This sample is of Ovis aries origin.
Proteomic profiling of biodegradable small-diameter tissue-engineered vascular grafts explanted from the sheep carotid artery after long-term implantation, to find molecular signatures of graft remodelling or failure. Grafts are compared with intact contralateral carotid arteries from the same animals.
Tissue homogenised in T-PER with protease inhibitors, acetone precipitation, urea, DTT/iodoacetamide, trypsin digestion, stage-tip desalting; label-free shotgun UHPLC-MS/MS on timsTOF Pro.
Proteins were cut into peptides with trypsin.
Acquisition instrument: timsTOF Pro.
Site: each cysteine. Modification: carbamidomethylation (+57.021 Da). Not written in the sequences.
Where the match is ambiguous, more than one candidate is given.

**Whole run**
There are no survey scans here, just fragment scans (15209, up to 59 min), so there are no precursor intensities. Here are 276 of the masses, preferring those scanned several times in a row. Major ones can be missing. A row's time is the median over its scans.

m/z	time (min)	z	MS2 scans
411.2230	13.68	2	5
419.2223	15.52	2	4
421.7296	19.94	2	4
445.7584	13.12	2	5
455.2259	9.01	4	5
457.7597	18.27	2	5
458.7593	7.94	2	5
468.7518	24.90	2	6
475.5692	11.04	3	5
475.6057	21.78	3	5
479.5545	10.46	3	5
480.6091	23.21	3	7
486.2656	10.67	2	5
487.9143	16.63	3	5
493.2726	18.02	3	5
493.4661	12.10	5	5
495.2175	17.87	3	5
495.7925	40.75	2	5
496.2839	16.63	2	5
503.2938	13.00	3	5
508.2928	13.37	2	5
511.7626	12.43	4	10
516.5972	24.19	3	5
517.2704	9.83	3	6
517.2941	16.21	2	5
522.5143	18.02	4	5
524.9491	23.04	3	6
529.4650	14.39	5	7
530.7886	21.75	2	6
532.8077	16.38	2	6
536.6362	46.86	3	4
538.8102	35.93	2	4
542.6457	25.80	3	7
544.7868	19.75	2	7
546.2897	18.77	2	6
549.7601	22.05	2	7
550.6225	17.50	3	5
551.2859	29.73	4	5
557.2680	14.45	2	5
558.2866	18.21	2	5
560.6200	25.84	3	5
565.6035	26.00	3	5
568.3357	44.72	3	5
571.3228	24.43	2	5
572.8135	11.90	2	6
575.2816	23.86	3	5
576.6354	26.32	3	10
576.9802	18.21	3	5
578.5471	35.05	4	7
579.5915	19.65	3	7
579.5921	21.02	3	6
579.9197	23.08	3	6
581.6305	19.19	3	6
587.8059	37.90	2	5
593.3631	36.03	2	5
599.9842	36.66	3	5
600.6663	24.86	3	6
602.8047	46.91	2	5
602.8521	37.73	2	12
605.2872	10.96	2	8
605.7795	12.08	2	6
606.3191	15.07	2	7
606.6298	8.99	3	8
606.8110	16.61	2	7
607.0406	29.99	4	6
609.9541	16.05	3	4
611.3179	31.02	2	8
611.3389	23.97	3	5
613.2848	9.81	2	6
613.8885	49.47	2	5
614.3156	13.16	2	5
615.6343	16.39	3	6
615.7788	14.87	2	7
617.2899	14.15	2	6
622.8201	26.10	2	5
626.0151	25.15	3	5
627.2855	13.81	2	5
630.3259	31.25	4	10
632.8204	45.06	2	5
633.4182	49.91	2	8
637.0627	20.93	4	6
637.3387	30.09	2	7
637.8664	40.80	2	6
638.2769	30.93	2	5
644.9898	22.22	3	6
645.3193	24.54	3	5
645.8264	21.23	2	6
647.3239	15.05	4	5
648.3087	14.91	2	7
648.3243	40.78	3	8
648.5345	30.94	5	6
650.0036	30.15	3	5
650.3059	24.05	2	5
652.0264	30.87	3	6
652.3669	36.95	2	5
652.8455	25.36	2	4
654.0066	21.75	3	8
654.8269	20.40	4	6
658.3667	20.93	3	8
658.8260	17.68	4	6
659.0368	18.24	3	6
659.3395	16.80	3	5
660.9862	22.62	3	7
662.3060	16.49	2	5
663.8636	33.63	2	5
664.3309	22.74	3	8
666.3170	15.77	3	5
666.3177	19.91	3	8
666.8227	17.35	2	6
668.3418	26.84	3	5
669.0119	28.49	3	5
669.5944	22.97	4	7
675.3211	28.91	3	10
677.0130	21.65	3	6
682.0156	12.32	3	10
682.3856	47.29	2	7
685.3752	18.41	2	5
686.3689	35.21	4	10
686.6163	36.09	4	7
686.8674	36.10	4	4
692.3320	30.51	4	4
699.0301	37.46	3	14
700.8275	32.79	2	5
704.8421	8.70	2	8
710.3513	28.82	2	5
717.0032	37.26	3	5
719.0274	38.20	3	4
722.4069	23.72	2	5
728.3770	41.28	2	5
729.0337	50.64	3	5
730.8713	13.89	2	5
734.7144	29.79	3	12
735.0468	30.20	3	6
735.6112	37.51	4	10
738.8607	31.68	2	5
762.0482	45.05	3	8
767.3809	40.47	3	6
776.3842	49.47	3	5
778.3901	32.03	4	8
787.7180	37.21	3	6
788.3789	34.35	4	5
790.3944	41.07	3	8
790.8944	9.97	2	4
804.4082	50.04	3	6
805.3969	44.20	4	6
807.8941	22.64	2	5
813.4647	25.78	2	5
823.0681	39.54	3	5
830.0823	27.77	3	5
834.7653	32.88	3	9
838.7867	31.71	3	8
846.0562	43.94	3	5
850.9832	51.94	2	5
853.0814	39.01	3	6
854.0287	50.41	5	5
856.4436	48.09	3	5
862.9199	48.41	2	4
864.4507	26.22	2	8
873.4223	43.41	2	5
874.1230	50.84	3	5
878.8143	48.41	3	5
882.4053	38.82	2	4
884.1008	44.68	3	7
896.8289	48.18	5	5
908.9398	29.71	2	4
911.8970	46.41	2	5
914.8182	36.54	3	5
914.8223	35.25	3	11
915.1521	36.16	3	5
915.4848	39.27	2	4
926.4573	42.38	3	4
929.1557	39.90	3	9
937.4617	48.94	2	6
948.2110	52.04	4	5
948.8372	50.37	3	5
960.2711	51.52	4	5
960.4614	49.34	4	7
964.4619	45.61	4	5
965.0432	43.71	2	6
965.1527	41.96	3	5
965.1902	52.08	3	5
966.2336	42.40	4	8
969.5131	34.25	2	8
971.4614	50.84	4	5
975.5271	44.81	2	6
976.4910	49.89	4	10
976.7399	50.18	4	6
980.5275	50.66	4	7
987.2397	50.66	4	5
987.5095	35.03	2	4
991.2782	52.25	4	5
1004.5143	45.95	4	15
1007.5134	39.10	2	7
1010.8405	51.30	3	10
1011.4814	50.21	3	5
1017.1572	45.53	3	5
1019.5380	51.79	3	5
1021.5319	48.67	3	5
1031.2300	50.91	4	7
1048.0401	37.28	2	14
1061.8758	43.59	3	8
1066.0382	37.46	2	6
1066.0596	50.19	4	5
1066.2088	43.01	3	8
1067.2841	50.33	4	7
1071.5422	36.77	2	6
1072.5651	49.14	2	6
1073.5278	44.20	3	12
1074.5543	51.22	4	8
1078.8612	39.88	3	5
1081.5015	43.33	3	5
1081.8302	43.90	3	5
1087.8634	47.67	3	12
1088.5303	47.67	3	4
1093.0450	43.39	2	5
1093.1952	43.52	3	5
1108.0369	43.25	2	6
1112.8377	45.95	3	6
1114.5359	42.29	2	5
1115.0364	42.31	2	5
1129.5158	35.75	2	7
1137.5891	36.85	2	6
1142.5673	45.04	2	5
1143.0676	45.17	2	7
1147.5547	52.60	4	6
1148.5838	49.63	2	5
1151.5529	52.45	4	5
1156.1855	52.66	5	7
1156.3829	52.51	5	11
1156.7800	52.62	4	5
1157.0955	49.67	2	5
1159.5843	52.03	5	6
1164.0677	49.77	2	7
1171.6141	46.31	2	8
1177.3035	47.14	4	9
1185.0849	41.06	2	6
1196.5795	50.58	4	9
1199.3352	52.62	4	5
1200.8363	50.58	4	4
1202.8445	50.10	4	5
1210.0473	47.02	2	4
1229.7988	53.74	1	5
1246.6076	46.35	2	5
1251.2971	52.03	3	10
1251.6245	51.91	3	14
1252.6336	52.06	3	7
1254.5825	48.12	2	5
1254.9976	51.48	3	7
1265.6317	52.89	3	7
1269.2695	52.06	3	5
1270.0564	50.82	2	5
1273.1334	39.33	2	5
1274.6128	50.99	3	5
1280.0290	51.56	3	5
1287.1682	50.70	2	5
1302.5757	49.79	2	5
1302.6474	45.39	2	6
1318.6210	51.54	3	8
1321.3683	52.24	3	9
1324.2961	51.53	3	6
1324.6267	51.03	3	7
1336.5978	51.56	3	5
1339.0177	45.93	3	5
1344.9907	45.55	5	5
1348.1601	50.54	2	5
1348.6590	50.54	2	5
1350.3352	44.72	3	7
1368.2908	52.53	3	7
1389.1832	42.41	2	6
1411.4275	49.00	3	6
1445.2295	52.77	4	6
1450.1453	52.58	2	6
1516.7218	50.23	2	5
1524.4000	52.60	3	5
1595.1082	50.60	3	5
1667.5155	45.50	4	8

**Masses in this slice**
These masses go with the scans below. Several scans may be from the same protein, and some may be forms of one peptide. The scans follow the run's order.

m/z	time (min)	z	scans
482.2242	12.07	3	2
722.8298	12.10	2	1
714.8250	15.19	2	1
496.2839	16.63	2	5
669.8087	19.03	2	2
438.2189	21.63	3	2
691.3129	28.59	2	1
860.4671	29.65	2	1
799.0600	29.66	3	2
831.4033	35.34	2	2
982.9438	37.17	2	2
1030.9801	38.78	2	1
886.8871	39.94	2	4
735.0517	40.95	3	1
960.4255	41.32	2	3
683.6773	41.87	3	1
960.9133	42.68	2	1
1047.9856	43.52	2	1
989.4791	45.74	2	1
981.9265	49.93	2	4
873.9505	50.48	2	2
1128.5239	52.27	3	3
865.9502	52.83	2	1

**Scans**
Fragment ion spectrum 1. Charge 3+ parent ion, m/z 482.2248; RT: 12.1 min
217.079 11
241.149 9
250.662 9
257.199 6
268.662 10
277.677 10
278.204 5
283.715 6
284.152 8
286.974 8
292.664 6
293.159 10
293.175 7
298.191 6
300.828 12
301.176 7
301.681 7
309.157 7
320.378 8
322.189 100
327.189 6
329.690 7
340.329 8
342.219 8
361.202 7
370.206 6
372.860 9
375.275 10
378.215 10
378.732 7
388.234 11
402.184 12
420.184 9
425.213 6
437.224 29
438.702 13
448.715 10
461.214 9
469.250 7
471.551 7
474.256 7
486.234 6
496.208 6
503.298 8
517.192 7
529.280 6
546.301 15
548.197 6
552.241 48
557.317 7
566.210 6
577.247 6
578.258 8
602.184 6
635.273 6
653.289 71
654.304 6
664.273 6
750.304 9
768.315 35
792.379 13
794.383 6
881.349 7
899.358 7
Peaks accounted for: [(322.189, "y2 +FR"), (552.241, "y4 +DD"), (653.289, "y5 +T"), (768.315, "y6 +D"), (899.358, "y7 +M"), (257.199, "b2 +KK"), (546.301, "b5 +TGM"), (792.379, "b7 +MD"), (420.184, "y3-17"), (635.273, "y5-18"), (750.304, "y6-18"), (881.349, "y7-18"), (529.280, "b5-17"), (438.702, "b8-17(2+)"), (496.208, "b9-17(2+)")]
Candidates:
* KKTGMMDTDDFR: 99%
Protein: Uncharacterized protein (JEQ12_018405, A0A6P7E9J3)

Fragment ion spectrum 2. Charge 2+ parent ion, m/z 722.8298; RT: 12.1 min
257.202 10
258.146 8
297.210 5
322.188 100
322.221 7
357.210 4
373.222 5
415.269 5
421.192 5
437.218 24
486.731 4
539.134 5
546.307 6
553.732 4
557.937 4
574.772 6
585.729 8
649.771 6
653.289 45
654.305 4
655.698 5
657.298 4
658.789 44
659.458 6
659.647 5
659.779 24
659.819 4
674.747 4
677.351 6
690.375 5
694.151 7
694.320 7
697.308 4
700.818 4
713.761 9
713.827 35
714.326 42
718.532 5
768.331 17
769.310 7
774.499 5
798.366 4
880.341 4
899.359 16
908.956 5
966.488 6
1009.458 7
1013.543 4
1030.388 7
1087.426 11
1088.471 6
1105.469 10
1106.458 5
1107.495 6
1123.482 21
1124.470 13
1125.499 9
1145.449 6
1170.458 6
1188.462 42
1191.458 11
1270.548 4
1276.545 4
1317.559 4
Same neutral mass as scan 1, in a different charge state and at about the same time. Shared peaks include scan 1's b5, y2, y5, y6 and y7.
Peaks accounted for: [(322.188, "y2 +FR"), (437.218, "y3 +D"), (653.289, "y5 +TD"), (768.331, "y6 +D"), (899.359, "y7 +M"), (1030.388, "y8 +M"), (1087.426, "y9 +G"), (1188.462, "y10 +T"), (658.789, "y11(2+) +K"), (415.269, "b4"), (546.307, "b5 +M"), (677.351, "b6 +M"), (1123.482, "b10"), (1270.548, "b11 +F"), (1170.458, "y10-18"), (585.729, "y10-18(2+)"), (649.771, "y11-18(2+)"), (1105.469, "b10-18"), (1106.458, "b10-17"), (553.732, "b10-17(2+)"), (713.827, "precursor-18(2+)"), (714.326, "precursor-17(2+)")]
Candidates:
* KKTGMMDTDDFR: 99%
Protein: Uncharacterized protein (JEQ12_018405, A0A6P7E9J3)

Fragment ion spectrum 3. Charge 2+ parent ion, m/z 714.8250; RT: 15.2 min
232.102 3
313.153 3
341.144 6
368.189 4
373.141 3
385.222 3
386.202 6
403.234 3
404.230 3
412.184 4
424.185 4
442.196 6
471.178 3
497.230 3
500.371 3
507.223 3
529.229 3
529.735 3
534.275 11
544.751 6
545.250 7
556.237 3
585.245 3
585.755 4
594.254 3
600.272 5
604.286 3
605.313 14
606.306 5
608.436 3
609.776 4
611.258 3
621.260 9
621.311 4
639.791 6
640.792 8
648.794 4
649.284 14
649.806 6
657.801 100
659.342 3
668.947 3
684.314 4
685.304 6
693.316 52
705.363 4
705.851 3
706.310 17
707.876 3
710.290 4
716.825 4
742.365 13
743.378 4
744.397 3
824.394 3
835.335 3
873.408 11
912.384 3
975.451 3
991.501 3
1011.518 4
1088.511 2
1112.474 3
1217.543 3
Peaks accounted for: [(403.234, "y3 +QQK"), (534.275, "y4 +M"), (605.313, "y5 +A"), (742.365, "y6 +H"), (873.408, "y7 +M"), (1088.511, "y9 +NT"), (544.751, "y9(2+)"), (1217.543, "y10 +E"), (657.801, "y11(2+) +P"), (341.144, "b3 +(+43.01)-APE"), (556.237, "b5 +NT"), (385.222, "y3-18"), (386.202, "y3-17"), (600.272, "y10-18(2+)"), (648.794, "y11-18(2+)"), (649.284, "y11-17(2+)"), (313.153, "a3"), (706.310, "precursor-17(2+)"), (442.196, "internal-PENT"), (710.290, "internal-PENTMH"), (545.250, "y9(2+)+i")]
Candidates:
* (+43.01)-APENTMHAMQQK: 90%
Protein: Uncharacterized protein (JEQ12_018405, A0A6P7E9J3)

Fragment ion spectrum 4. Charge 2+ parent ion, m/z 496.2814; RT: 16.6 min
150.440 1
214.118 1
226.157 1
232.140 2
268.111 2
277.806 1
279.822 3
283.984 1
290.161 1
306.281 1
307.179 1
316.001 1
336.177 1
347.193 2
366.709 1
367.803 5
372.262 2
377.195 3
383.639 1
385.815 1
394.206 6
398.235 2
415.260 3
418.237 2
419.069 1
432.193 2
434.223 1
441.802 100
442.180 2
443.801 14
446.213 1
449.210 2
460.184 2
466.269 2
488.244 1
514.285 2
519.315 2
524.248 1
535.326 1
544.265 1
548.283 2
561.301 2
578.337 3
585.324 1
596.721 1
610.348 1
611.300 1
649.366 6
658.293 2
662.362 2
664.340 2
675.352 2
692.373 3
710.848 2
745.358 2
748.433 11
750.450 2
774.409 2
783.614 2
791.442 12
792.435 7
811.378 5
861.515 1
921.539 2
Peaks accounted for: [(415.260, "y3 +K(+43.01)PK"), (578.337, "y4 +Y"), (692.373, "y5 +N"), (791.442, "y6 +V"), (226.157, "y2-18"), (398.235, "y3-17"), (561.301, "y4-17"), (675.352, "y5-17"), (774.409, "y6-17")]
Candidates:
* SIVNYK(+43.01)PK: 25%
* (+43.01)-SIVNYKPK: 10%
Positional isomers that this scan does not fully resolve.
Protein: Uncharacterized protein (JEQ12_018405, A0A6P7E9J3), if the peptide is right

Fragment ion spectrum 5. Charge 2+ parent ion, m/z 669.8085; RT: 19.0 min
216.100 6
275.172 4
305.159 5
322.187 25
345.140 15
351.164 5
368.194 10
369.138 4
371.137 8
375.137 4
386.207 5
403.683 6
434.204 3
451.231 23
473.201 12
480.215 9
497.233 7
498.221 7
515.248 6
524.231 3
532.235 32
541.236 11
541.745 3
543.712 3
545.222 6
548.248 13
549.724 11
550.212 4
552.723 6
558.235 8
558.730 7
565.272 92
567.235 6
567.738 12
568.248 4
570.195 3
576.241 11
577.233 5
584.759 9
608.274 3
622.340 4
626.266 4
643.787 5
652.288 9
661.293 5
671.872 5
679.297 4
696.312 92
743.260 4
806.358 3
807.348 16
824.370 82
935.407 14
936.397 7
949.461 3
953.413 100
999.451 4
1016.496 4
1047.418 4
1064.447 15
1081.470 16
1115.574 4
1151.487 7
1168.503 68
Peaks accounted for: [(322.187, "y2 +FR"), (451.231, "y3 +E"), (565.272, "y4 +N"), (696.312, "y5 +M"), (824.370, "y6 +Q"), (953.413, "y7 +E"), (1081.470, "y8 +Q"), (541.236, "y8(2+)"), (1168.503, "y9 +S"), (584.759, "y9(2+)"), (386.207, "b4"), (515.248, "b5 +E"), (305.159, "y2-17"), (434.204, "y3-17"), (548.248, "y4-17"), (806.358, "y6-18"), (807.348, "y6-17"), (403.683, "y6-18(2+)"), (935.407, "y7-18"), (1064.447, "y8-17"), (532.235, "y8-18(2+)"), (1151.487, "y9-17"), (576.241, "y9-17(2+)"), (368.194, "b4-18"), (497.233, "b5-18"), (498.221, "b5-17"), (661.293, "precursor-17(2+)"), (216.100, "internal-SQ"), (345.140, "internal-SQE"), (473.201, "internal-SQEQ")]
Candidates:
* GISQEQMNEFR: 99%
Protein: Uncharacterized protein (JEQ12_018405, A0A6P7E9J3)

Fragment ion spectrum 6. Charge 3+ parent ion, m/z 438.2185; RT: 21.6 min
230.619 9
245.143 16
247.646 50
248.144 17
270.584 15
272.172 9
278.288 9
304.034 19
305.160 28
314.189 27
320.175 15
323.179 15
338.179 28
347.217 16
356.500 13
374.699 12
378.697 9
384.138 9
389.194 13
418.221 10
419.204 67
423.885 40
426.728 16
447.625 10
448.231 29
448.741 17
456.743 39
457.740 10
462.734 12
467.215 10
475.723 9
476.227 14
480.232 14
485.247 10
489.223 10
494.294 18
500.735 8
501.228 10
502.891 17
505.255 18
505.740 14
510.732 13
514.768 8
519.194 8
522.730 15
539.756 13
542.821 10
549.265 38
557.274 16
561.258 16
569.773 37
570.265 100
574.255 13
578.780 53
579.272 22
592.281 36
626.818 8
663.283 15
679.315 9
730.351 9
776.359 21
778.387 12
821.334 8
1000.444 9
Peaks accounted for: [(247.646, "y3(2+) +YRR"), (305.160, "y4(2+) +D"), (456.743, "y6(2+) +FR"), (578.780, "y8(2+) +ED"), (569.773, "b8(2+)"), (592.281, "y4-17"), (374.699, "y5-17(2+)"), (448.231, "y6-17(2+)"), (505.255, "y7-18(2+)"), (505.740, "y7-17(2+)"), (570.265, "y8-17(2+)"), (561.258, "b8-17(2+)"), (419.204, "internal-DFR")]
Candidates:
* (+43.01)-LEDFRDYRR: 85%
Protein: Uncharacterized protein (JEQ12_018405, A0A6P7E9J3)

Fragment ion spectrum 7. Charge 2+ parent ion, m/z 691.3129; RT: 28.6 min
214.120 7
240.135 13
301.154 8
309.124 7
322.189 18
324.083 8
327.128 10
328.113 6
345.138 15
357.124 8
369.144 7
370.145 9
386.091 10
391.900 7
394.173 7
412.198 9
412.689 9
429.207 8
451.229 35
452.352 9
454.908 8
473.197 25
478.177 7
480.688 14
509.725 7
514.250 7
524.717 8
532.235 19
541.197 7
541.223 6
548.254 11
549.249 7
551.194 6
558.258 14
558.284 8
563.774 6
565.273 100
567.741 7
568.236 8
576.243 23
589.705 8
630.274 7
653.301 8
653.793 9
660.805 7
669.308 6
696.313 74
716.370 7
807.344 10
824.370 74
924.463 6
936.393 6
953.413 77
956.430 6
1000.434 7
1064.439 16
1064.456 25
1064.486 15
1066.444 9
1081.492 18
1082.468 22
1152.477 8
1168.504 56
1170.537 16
Against scan 5, the neutral mass is about 43.01 Da heavier. Shared peaks include that scan's y2, y3, y4, y5, y6, y7 and y9. Moved by the same mass: that scan's b4 to 429.207, b5 to 558.258.
Peaks accounted for: [(322.189, "y2 +FR"), (451.229, "y3 +E"), (565.273, "y4 +N"), (696.313, "y5 +M"), (824.370, "y6 +Q"), (412.689, "y6(2+)"), (953.413, "y7 +E"), (1168.504, "y9 +SQ"), (214.120, "b2 +(+43.01)-GI"), (301.154, "b3 +S"), (429.207, "b4 +Q"), (558.258, "b5 +E"), (548.254, "y4-17"), (807.344, "y6-17"), (936.393, "y7-17"), (1064.439, "y8-17"), (532.235, "y8-18(2+)"), (576.243, "y9-17(2+)"), (541.223, "b5-17"), (327.128, "internal-SQE-18"), (345.138, "internal-SQE"), (473.197, "internal-SQEQ")]
Candidates:
* (+43.01)-GISQEQMNEFR: 85%
Protein: Uncharacterized protein (JEQ12_018405, A0A6P7E9J3)

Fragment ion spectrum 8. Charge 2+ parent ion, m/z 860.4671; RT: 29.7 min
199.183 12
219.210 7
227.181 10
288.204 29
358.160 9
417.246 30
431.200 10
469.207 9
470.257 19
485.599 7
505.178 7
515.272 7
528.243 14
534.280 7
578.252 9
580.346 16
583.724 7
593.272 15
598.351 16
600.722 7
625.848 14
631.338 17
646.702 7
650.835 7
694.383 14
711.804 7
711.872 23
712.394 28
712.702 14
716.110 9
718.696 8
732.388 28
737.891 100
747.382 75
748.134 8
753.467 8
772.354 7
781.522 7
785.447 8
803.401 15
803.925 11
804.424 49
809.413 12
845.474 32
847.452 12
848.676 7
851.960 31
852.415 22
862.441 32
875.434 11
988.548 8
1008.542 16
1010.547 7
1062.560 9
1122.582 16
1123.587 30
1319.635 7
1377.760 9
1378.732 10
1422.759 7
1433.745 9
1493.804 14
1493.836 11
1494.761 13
Peaks accounted for: [(288.204, "y2 +LR"), (417.246, "y3 +E"), (631.338, "y5 +VD"), (732.388, "y6 +T"), (845.474, "y7 +I"), (1008.542, "y8 +Y"), (1122.582, "y9 +N"), (625.848, "y10(2+) +K"), (711.872, "y12(2+) +GD"), (747.382, "y13(2+) +A"), (803.925, "y14(2+) +L"), (470.257, "b5"), (598.351, "b6 +K"), (712.394, "b7 +N"), (988.548, "b9 +YI"), (580.346, "b6-18"), (694.383, "b7-18"), (199.183, "a2"), (851.960, "precursor-17(2+)"), (358.160, "internal-DEL")]
Candidates:
* ILAGDKNYITVDELR: 99%
Protein: Uncharacterized protein (JEQ12_018405, A0A6P7E9J3)

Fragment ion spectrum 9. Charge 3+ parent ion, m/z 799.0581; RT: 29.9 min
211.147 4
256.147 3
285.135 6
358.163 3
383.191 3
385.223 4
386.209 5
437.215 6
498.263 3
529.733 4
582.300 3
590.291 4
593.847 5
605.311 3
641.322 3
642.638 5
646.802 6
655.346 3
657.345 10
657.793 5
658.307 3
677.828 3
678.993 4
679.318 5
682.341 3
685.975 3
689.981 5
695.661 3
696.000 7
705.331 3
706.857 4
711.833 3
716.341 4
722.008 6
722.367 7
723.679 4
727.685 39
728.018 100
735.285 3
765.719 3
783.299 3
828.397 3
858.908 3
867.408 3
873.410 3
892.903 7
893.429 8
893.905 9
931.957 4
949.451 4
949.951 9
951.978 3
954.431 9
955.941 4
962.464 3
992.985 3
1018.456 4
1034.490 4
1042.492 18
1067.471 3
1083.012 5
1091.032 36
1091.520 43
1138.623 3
Compared with scan 3, this peptide measures about 966.52 Da heavier. Recurring here: that scan's y5, y7 and y11(2+).
Peaks accounted for: [(605.311, "y5"), (873.410, "y7 +MH"), (437.215, "y7(2+)"), (657.793, "y11(2+)"), (828.397, "y14(2+) +NRA"), (892.903, "y15(2+) +E"), (949.451, "y16(2+) +L"), (1042.492, "y17(2+) +W"), (1091.032, "y18(2+) +P"), (727.685, "y18(3+)"), (498.263, "b4"), (385.223, "y3-18"), (386.209, "y3-17")]
Candidates:
* TIPWLENRAPENTMHAMQQK: 90%
Protein: Uncharacterized protein (JEQ12_018405, A0A6P7E9J3)

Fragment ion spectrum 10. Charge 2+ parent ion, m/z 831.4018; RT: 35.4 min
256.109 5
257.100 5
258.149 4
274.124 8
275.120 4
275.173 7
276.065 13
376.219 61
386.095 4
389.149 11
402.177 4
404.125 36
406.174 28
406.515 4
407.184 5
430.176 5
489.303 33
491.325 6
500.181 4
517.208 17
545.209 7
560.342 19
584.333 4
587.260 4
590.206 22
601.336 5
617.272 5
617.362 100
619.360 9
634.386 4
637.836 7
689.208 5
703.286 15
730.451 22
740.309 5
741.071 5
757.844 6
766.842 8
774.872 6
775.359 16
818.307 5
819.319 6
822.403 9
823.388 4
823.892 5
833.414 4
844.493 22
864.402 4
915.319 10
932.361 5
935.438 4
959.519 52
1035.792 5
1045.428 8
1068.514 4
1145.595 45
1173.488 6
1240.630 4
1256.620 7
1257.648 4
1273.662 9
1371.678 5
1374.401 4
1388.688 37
Peaks accounted for: [(275.173, "y2 +QK"), (376.219, "y3 +T"), (489.303, "y4 +L"), (560.342, "y5 +A"), (617.362, "y6 +G"), (730.451, "y7 +L"), (844.493, "y8 +N"), (959.519, "y9 +D"), (1145.595, "y10 +W"), (1273.662, "y11 +Q"), (1388.688, "y12 +D"), (774.872, "y13(2+) +C"), (274.124, "b2 +IC"), (389.149, "b3 +D"), (517.208, "b4 +Q"), (703.286, "b5 +W"), (818.307, "b6 +D"), (932.361, "b7 +N"), (1045.428, "b8 +L"), (1173.488, "b10 +GA"), (258.149, "y2-17"), (1256.620, "y11-17"), (1371.678, "y12-17"), (256.109, "b2-18"), (500.181, "b4-17"), (915.319, "b7-17"), (822.403, "precursor-18(2+)"), (276.065, "internal-CD"), (404.125, "internal-CDQ"), (430.176, "internal-DQW"), (590.206, "internal-CDQW")]
Candidates:
* ICDQWDNLGALTQK: 99%
Protein: Uncharacterized protein (JEQ12_018405, A0A6P7E9J3)

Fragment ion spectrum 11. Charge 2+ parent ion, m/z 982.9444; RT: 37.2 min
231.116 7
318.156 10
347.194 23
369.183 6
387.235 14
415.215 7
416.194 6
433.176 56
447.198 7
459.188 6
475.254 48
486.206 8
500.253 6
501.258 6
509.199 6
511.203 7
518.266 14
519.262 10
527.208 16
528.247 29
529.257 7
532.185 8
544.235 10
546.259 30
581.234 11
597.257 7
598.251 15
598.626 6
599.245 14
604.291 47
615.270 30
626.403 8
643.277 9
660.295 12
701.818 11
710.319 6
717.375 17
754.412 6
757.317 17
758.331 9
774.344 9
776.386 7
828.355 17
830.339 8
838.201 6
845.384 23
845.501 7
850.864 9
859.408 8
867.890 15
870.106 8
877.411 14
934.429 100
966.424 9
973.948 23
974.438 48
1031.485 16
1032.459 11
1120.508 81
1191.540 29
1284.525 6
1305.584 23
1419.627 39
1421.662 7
Peaks accounted for: [(347.194, "y3 +AEK"), (475.254, "y4 +Q"), (604.291, "y5 +E"), (717.375, "y6 +L"), (877.411, "y7 +C"), (934.429, "y8 +G"), (1120.508, "y9 +W"), (1191.540, "y10 +A"), (1305.584, "y11 +N"), (1419.627, "y12 +N"), (710.319, "y12(2+)"), (867.890, "y15(2+) +SDI"), (231.116, "b2 +MV"), (433.176, "b4 +SD"), (546.259, "b5 +I"), (660.295, "b6 +N"), (774.344, "b7 +N"), (845.384, "b8 +A"), (859.408, "y7-18"), (528.247, "b5-18"), (643.277, "b6-17"), (757.317, "b7-17"), (828.355, "b8-17"), (518.266, "a5"), (973.948, "precursor-18(2+)"), (974.438, "precursor-17(2+)"), (415.215, "internal-VSDI"), (486.206, "internal-NNAW")]
Candidates:
* MVSDINNAWGCLEQAEK: 99%
Protein: Uncharacterized protein (JEQ12_018405, A0A6P7E9J3)

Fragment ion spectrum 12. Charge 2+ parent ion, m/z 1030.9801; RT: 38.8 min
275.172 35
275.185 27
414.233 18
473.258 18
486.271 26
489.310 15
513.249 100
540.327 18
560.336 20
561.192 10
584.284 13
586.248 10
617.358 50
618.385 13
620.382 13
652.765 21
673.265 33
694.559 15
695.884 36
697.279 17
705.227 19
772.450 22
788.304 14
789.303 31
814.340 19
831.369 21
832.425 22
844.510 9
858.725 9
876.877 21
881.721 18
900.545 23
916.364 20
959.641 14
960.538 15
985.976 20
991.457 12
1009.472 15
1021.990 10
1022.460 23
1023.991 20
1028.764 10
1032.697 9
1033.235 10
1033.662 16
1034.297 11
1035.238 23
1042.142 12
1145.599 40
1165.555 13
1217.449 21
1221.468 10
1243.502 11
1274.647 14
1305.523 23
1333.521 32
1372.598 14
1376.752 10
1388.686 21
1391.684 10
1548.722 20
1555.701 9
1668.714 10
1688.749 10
Relative to scan 10, this peptide measures about 399.16 Da heavier. Shared peaks include that scan's y2, y4, y5, y6, y10 and y12. Moved by the same mass: scan 10's b3 to 788.304 (b6 here), b4 to 916.364 (b7 here), b6 to 1217.449 (b9 here).
Peaks accounted for: [(275.172, "y2 +QK"), (489.310, "y4 +LT"), (560.336, "y5 +A"), (617.358, "y6 +G"), (1145.599, "y10"), (1388.686, "y12 +DQ"), (1548.722, "y13 +C"), (513.249, "b4"), (788.304, "b6 +CD"), (916.364, "b7 +Q"), (1217.449, "b9 +WD"), (414.233, "y8-17(2+)"), (1668.714, "b14-17"), (1021.990, "precursor-18(2+)"), (1022.460, "precursor-17(2+)")]
Candidates:
* CQ(-17.03)KICDQWDNLGALTQK: 70%
Protein: Uncharacterized protein (JEQ12_018405, A0A6P7E9J3), if the peptide is right

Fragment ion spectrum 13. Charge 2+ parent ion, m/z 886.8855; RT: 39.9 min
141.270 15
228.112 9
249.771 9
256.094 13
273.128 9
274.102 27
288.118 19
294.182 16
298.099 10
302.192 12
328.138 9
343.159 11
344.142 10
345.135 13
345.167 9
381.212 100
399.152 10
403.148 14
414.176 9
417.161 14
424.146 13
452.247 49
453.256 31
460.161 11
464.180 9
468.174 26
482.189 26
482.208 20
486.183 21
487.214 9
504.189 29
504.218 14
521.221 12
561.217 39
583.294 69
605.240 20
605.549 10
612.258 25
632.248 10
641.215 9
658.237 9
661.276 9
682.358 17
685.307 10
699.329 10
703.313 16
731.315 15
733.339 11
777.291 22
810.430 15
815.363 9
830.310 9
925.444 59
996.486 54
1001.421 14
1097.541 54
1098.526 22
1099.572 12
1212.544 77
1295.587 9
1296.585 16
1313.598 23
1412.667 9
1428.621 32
Peaks accounted for: [(294.182, "y2 +FK"), (381.212, "y3 +S"), (452.247, "y4 +A"), (583.294, "y5 +M"), (682.358, "y6 +V"), (810.430, "y7 +Q"), (925.444, "y8 +D"), (996.486, "y9 +A"), (1097.541, "y10 +T"), (1212.544, "y11 +D"), (1313.598, "y12 +T"), (1428.621, "y13 +D"), (274.102, "b2 +(+43.01)-ET"), (345.135, "b3 +A"), (460.161, "b4 +D"), (561.217, "b5 +T"), (777.291, "b7 +DT"), (1295.587, "y12-18"), (1296.585, "y12-17"), (256.094, "b2-18"), (658.237, "b6-18"), (830.310, "b8-18"), (288.118, "internal-TAD"), (343.159, "internal-DQV"), (403.148, "internal-ADTD")]
Candidates:
* (+43.01)-ETADTDTADQVMASFK: 85%
Protein: Uncharacterized protein (JEQ12_018405, A0A6P7E9J3)

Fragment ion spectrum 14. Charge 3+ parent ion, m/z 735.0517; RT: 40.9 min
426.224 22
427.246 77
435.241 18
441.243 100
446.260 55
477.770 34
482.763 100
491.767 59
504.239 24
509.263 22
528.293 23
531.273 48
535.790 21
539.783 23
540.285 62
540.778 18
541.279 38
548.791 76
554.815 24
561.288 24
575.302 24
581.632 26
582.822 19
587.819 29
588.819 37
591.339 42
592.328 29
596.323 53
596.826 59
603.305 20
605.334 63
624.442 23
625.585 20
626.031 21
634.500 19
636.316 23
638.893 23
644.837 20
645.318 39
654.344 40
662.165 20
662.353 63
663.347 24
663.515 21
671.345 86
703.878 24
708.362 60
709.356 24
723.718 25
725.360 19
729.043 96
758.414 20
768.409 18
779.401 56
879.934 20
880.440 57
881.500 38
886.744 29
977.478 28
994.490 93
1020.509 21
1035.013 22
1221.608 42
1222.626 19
Peaks accounted for: [(446.260, "y4"), (561.288, "y5 +D"), (708.362, "y6 +F"), (779.401, "y7 +A"), (880.440, "y8 +T"), (994.490, "y9 +N"), (1221.608, "y11 +NL"), (671.345, "b5"), (768.409, "b6 +P"), (441.243, "b7(2+) +L"), (491.767, "b8(2+) +T"), (548.791, "b9(2+) +N"), (605.334, "b10(2+) +L"), (662.353, "b11(2+) +N"), (482.763, "b8-18(2+)"), (539.783, "b9-18(2+)"), (540.285, "b9-17(2+)"), (596.323, "b10-18(2+)"), (596.826, "b10-17(2+)"), (703.878, "b12-18(2+)"), (1020.509, "b18-17(2+)"), (729.043, "precursor-18(3+)")]
Candidates:
* (+43.01)-LRKDDPLTNLNTAFDVAEK: 55%
Protein: Uncharacterized protein (JEQ12_018405, A0A6P7E9J3), if the peptide is right

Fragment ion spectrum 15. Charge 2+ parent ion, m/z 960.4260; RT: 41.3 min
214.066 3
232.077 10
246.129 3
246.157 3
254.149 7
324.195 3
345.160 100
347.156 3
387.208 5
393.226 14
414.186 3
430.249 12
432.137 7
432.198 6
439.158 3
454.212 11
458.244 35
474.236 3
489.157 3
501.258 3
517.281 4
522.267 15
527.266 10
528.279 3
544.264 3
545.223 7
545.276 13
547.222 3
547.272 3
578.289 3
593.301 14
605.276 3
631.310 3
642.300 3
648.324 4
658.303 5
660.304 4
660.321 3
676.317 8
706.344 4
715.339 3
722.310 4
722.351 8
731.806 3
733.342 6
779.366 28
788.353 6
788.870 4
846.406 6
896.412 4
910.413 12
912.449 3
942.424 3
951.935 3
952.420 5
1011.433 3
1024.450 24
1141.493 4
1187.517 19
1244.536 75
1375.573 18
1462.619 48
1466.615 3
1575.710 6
Peaks accounted for: [(246.157, "y2 +AR"), (393.226, "y3 +F"), (522.267, "y4 +E"), (593.301, "y5 +A"), (722.351, "y6 +E"), (779.366, "y7 +G"), (910.413, "y8 +M"), (1024.450, "y9 +N"), (1187.517, "y10 +Y"), (1244.536, "y11 +G"), (1375.573, "y12 +M"), (1462.619, "y13 +S"), (731.806, "y13(2+)"), (1575.710, "y14 +I"), (788.353, "y14(2+)"), (232.077, "b2 +AC"), (345.160, "b3 +L"), (458.244, "b4 +I"), (545.276, "b5 +S"), (676.317, "b6 +M"), (733.342, "b7 +G"), (896.412, "b8 +Y"), (1141.493, "b10 +NM"), (214.066, "b2-18"), (527.266, "b5-18"), (658.303, "b6-18"), (715.339, "b7-18"), (430.249, "a4"), (517.281, "a5"), (648.324, "a6"), (387.208, "internal-CLI"), (474.236, "internal-CLIS")]
Candidates:
* ACLISMGYNMGEAEFAR: 99%
Protein: Uncharacterized protein (JEQ12_018405, A0A6P7E9J3)

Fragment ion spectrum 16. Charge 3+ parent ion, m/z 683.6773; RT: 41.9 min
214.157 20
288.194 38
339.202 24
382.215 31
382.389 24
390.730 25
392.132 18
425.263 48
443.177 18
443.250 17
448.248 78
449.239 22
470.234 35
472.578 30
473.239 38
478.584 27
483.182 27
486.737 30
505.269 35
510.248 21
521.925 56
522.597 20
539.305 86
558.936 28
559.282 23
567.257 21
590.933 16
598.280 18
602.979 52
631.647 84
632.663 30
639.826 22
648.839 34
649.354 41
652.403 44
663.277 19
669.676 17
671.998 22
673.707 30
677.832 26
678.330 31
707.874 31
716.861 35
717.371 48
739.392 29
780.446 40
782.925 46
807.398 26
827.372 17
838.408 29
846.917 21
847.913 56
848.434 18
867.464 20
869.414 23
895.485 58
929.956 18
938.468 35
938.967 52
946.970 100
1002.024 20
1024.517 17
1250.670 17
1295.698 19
Peaks accounted for: [(425.263, "y3 +HLR"), (539.305, "y4 +N"), (780.446, "y6 +QL"), (390.730, "y6(2+)"), (895.485, "y7 +D"), (448.248, "y7(2+)"), (1024.517, "y8 +E"), (716.861, "y12(2+)"), (846.917, "y14(2+) +EM"), (946.970, "y16(2+) +SI"), (631.647, "y16(3+)"), (382.215, "y6-17(2+)"), (639.826, "y11-17(2+)"), (707.874, "y12-18(2+)"), (838.408, "y14-17(2+)"), (938.468, "y16-17(2+)"), (339.202, "b3-18"), (938.967, "y16-17(2+)+i")]
Candidates:
* (+43.01)-ISIEMHGTLEDQLNHLR: 85%
Protein: Uncharacterized protein (JEQ12_018405, A0A6P7E9J3)

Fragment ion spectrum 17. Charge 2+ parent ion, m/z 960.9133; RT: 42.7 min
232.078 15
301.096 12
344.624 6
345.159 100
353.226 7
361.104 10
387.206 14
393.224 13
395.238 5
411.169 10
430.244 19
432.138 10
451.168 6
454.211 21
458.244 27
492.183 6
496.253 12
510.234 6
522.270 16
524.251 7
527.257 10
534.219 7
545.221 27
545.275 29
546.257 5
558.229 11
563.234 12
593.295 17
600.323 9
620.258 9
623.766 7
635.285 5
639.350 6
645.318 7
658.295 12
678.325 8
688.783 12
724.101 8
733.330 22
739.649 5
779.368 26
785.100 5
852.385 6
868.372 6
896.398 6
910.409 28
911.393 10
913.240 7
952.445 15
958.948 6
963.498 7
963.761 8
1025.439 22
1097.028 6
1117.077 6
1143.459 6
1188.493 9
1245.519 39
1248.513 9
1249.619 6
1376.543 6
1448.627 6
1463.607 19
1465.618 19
Compared with scan 15, the neutral mass is about 0.97 Da heavier. The peaks in common include that scan's b5, b7, b8, y3, y4, y5, y7 and y8. Moved by the same mass: scan 15's y9 to 1025.439, y10 to 1188.493, y11 to 1245.519, y12 to 1376.543, y13 to 1463.607.
Peaks accounted for: [(393.224, "y3 +FAR"), (522.270, "y4 +E"), (593.295, "y5 +A"), (779.368, "y7 +GE"), (910.409, "y8 +M"), (1025.439, "y9 +N(+0.98)"), (1188.493, "y10 +Y"), (1245.519, "y11 +G"), (1376.543, "y12 +M"), (688.783, "y12(2+)"), (1463.607, "y13 +S"), (232.078, "b2 +AC"), (345.159, "b3 +L"), (458.244, "b4 +I"), (545.275, "b5 +S"), (733.330, "b7 +MG"), (896.398, "b8 +Y"), (527.257, "b5-18"), (658.295, "b6-18"), (387.206, "internal-CLI")]
Candidates:
* ACLISMGYN(+0.98)MGEAEFAR: 98%
Protein: Uncharacterized protein (JEQ12_018405, A0A6P7E9J3)

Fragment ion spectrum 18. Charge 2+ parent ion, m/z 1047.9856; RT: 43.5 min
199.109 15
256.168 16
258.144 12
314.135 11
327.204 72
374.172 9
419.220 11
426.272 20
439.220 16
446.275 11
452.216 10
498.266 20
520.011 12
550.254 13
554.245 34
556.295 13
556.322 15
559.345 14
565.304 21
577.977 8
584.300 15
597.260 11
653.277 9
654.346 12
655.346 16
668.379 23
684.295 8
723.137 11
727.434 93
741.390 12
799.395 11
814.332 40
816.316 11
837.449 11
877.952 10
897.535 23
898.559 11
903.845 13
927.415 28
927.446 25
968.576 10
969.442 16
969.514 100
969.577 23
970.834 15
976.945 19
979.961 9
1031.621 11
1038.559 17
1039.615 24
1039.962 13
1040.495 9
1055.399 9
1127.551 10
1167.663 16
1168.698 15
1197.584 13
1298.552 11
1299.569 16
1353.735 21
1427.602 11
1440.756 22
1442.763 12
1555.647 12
Peaks accounted for: [(439.220, "y3 +YEK"), (554.245, "y4 +D"), (814.332, "y6 +ME"), (927.415, "y7 +L"), (1298.552, "y10 +NEQ"), (1427.602, "y11 +E"), (1555.647, "y12 +Q"), (976.945, "y16(2+)"), (256.168, "b2 +(+43.01)-VL"), (327.204, "b3 +A"), (426.272, "b4 +V"), (668.379, "b6 +NQ"), (1040.495, "b9 +ENE"), (258.144, "y2-18"), (374.172, "internal-LME")]
Candidates:
* (+43.01)-VLAVNQENEQLMEDYEK: 90%
Protein: Uncharacterized protein (JEQ12_018405, A0A6P7E9J3)

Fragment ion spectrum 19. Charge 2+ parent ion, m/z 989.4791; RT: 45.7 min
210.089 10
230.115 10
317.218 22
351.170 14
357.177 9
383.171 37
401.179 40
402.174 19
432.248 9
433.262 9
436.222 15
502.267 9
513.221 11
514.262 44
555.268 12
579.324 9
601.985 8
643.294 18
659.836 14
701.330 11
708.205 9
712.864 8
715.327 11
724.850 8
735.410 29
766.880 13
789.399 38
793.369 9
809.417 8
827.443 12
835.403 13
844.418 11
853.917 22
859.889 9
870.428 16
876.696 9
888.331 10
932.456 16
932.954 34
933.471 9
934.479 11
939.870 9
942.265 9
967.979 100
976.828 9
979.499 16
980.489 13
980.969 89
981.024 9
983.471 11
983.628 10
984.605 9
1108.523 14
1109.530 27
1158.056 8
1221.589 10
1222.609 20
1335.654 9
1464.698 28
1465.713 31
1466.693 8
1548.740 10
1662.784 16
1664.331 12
Peaks accounted for: [(317.218, "y3 +GLK"), (432.248, "y4 +D"), (735.410, "y6 +FR"), (979.499, "y8 +ED"), (1108.523, "y9 +E"), (1221.589, "y10 +I"), (1335.654, "y11 +N"), (1464.698, "y12 +E"), (789.399, "y13(2+) +I"), (932.456, "y16(2+) +GTQ"), (401.179, "b4"), (514.262, "b5 +I"), (643.294, "b6 +E"), (870.428, "b8 +NI"), (859.889, "b15(2+)"), (844.418, "y14-18(2+)"), (383.171, "b4-18"), (980.489, "precursor-18(2+)"), (980.969, "precursor-17(2+)"), (230.115, "internal-TQ"), (357.177, "internal-IEN"), (932.954, "y16(2+)+i"), (1465.713, "y12+i")]
Candidates:
* (+43.01)-AGTQIENIEEDFRDGLK: 90%
Protein: Uncharacterized protein (JEQ12_018405, A0A6P7E9J3)

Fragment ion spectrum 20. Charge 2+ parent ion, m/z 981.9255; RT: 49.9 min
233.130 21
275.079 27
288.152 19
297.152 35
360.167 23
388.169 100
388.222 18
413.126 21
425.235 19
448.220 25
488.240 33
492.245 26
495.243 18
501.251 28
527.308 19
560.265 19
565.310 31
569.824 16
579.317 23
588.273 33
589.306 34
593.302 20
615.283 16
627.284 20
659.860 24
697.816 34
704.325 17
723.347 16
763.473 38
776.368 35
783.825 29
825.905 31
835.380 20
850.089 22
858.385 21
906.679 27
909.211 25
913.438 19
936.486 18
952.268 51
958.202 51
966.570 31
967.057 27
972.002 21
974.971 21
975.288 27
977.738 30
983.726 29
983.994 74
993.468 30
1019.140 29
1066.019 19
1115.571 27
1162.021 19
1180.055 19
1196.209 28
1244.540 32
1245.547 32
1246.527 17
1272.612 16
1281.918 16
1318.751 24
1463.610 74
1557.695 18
Peaks accounted for: [(593.302, "y5"), (1244.540, "y11"), (275.079, "b2 +(+43.01)-AC"), (388.169, "b3 +L"), (501.251, "b4 +I"), (588.273, "b5 +S"), (704.325, "y6-18"), (1557.695, "y14-18"), (360.167, "a3"), (1245.547, "y11+i")]
Candidates:
* (+43.01)-ACLISMGYNMGEAEFAR: 30%
Protein: Uncharacterized protein (JEQ12_018405, A0A6P7E9J3), if the peptide is right

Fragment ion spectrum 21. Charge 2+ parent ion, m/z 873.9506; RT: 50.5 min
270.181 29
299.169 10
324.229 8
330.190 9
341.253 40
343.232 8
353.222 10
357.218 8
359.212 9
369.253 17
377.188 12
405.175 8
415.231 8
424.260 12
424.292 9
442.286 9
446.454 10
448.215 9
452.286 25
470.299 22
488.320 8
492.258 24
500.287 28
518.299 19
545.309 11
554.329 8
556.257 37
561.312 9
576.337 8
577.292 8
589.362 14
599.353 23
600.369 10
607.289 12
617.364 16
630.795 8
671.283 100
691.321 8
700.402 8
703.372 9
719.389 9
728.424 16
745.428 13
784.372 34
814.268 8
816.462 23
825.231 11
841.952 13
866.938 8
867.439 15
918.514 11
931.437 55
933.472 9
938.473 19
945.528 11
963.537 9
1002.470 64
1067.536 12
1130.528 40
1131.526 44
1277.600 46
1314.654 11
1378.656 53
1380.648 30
Peaks accounted for: [(556.257, "y4"), (671.283, "y5 +D"), (784.372, "y6 +I"), (931.437, "y7 +F"), (1002.470, "y8 +A"), (1130.528, "y9 +Q"), (1277.600, "y10 +F"), (1378.656, "y11 +T"), (270.181, "b3 +LGV"), (369.253, "b4 +V"), (470.299, "b5 +T"), (617.364, "b6 +F"), (745.428, "b7 +Q"), (816.462, "b8 +A"), (963.537, "b9 +F"), (492.258, "y4-64"), (607.289, "y5-64"), (867.439, "y7-64"), (938.473, "y8-64"), (630.795, "y10-17(2+)"), (1314.654, "y11-64"), (452.286, "b5-18"), (599.353, "b6-18"), (945.528, "b9-18"), (341.253, "a4"), (841.952, "precursor-64(2+)"), (1131.526, "y9+i")]
Candidates:
* LGVVTFQAFIDFM(+15.99)SR: 99%
Protein: Uncharacterized protein (JEQ12_018405, A0A6P7E9J3)

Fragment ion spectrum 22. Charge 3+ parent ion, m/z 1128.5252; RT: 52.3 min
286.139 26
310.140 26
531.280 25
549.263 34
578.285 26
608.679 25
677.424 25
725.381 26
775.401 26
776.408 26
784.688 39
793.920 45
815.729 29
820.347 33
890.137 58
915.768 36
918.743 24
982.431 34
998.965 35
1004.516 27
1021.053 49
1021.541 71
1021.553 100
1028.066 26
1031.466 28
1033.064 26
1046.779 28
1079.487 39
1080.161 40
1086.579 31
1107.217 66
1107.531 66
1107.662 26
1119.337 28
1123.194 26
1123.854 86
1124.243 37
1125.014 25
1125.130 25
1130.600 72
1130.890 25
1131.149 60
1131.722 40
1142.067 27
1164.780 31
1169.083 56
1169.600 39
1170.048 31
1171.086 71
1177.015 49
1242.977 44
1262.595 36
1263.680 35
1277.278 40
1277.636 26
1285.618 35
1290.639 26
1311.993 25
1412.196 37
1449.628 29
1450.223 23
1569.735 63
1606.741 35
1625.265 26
Peaks accounted for: [(531.280, "y4"), (775.401, "y12(2+)"), (1169.083, "y19(2+)")]
Candidates:
* M(+15.99)VSDINNAWGCLEQAEKGYEEWLLNEIR: 55%
Protein: Uncharacterized protein (JEQ12_018405, A0A6P7E9J3), if the peptide is right

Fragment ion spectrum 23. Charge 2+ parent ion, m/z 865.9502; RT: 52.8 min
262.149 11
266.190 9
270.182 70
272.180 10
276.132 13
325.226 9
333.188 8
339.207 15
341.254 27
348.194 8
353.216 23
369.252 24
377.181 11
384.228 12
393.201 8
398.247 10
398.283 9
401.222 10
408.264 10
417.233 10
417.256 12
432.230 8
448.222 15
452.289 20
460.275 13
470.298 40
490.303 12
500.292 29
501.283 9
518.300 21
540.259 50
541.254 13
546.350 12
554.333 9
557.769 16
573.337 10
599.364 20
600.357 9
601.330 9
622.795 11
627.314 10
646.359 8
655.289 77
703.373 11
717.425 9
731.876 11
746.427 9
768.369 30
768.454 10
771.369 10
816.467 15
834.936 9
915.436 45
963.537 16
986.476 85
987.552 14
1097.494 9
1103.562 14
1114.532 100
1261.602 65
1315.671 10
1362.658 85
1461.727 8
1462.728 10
Relative to scan 21, the neutral mass is about 16.00 Da lighter. Shared peaks include scan 21's b3, b4, b5, b8 and b9. Shifted by that mass: scan 21's y4 to 540.259, y5 to 655.289, y6 to 768.369, y7 to 915.436, y8 to 986.476.
Peaks accounted for: [(262.149, "y2 +SR"), (540.259, "y4 +FM"), (655.289, "y5 +D"), (768.369, "y6 +I"), (915.436, "y7 +F"), (986.476, "y8 +A"), (1114.532, "y9 +Q"), (557.769, "y9(2+)"), (1261.602, "y10 +F"), (1362.658, "y11 +T"), (1461.727, "y12 +V"), (270.182, "b3 +LGV"), (369.252, "b4 +V"), (470.298, "b5 +T"), (816.467, "b8 +FQA"), (963.537, "b9 +F"), (1097.494, "y9-17"), (622.795, "y10-17(2+)"), (452.289, "b5-18"), (599.364, "b6-18"), (341.254, "a4"), (276.132, "internal-FQ"), (348.194, "internal-VTF"), (377.181, "internal-TFQ"), (448.222, "internal-TFQA"), (1462.728, "y12+i")]
Candidates:
* LGVVTFQAFIDFMSR: 99%
Protein: Uncharacterized protein (JEQ12_018405, A0A6P7E9J3)

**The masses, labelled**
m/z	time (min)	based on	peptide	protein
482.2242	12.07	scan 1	KKTGMMDTDDFR	Uncharacterized protein (A0A6P7E9J3)
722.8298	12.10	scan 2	KKTGMMDTDDFR	Uncharacterized protein (A0A6P7E9J3)
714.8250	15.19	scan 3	(+43.01)-APENTMHAMQQK	Uncharacterized protein (A0A6P7E9J3)
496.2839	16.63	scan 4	SIVNYK(+43.01)PK (only a guess)	Uncharacterized protein (A0A6P7E9J3), if the peptide is right
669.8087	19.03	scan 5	GISQEQMNEFR	Uncharacterized protein (A0A6P7E9J3)
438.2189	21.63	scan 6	(+43.01)-LEDFRDYRR	Uncharacterized protein (A0A6P7E9J3)
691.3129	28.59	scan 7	(+43.01)-GISQEQMNEFR	Uncharacterized protein (A0A6P7E9J3)
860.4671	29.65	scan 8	ILAGDKNYITVDELR	Uncharacterized protein (A0A6P7E9J3)
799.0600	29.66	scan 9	TIPWLENRAPENTMHAMQQK	Uncharacterized protein (A0A6P7E9J3)
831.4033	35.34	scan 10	ICDQWDNLGALTQK	Uncharacterized protein (A0A6P7E9J3)
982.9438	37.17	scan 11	MVSDINNAWGCLEQAEK	Uncharacterized protein (A0A6P7E9J3)
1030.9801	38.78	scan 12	CQ(-17.03)KICDQWDNLGALTQK (uncertain)	Uncharacterized protein (A0A6P7E9J3), if the peptide is right
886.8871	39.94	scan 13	(+43.01)-ETADTDTADQVMASFK	Uncharacterized protein (A0A6P7E9J3)
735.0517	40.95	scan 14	(+43.01)-LRKDDPLTNLNTAFDVAEK (uncertain)	Uncharacterized protein (A0A6P7E9J3), if the peptide is right
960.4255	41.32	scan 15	ACLISMGYNMGEAEFAR	Uncharacterized protein (A0A6P7E9J3)
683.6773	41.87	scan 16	(+43.01)-ISIEMHGTLEDQLNHLR	Uncharacterized protein (A0A6P7E9J3)
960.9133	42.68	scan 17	ACLISMGYN(+0.98)MGEAEFAR	Uncharacterized protein (A0A6P7E9J3)
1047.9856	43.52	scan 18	(+43.01)-VLAVNQENEQLMEDYEK	Uncharacterized protein (A0A6P7E9J3)
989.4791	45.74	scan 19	(+43.01)-AGTQIENIEEDFRDGLK	Uncharacterized protein (A0A6P7E9J3)
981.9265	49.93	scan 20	(+43.01)-ACLISMGYNMGEAEFAR (only a guess)	Uncharacterized protein (A0A6P7E9J3), if the peptide is right
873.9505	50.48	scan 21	LGVVTFQAFIDFM(+15.99)SR	Uncharacterized protein (A0A6P7E9J3)
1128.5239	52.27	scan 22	M(+15.99)VSDINNAWGCLEQAEKGYEEWLLNEIR (uncertain)	Uncharacterized protein (A0A6P7E9J3), if the peptide is right
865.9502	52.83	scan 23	LGVVTFQAFIDFMSR	Uncharacterized protein (A0A6P7E9J3)

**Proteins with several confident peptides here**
- Scans 1, 2, 3, 5, 6, 7, 8, 9, 10, 11, 13, 15, 16, 17, 18, 19, 21 and 23: 14 peptides of Uncharacterized protein (JEQ12_018405, A0A6P7E9J3). These scans cover residues 48-64, 265-281, 293-321, 360-376, 479-492, 656-672, 742-752, 788-816 and 826-871 of its 914 residues. Scans 4, 12, 14, 20 and 22 may belong here too.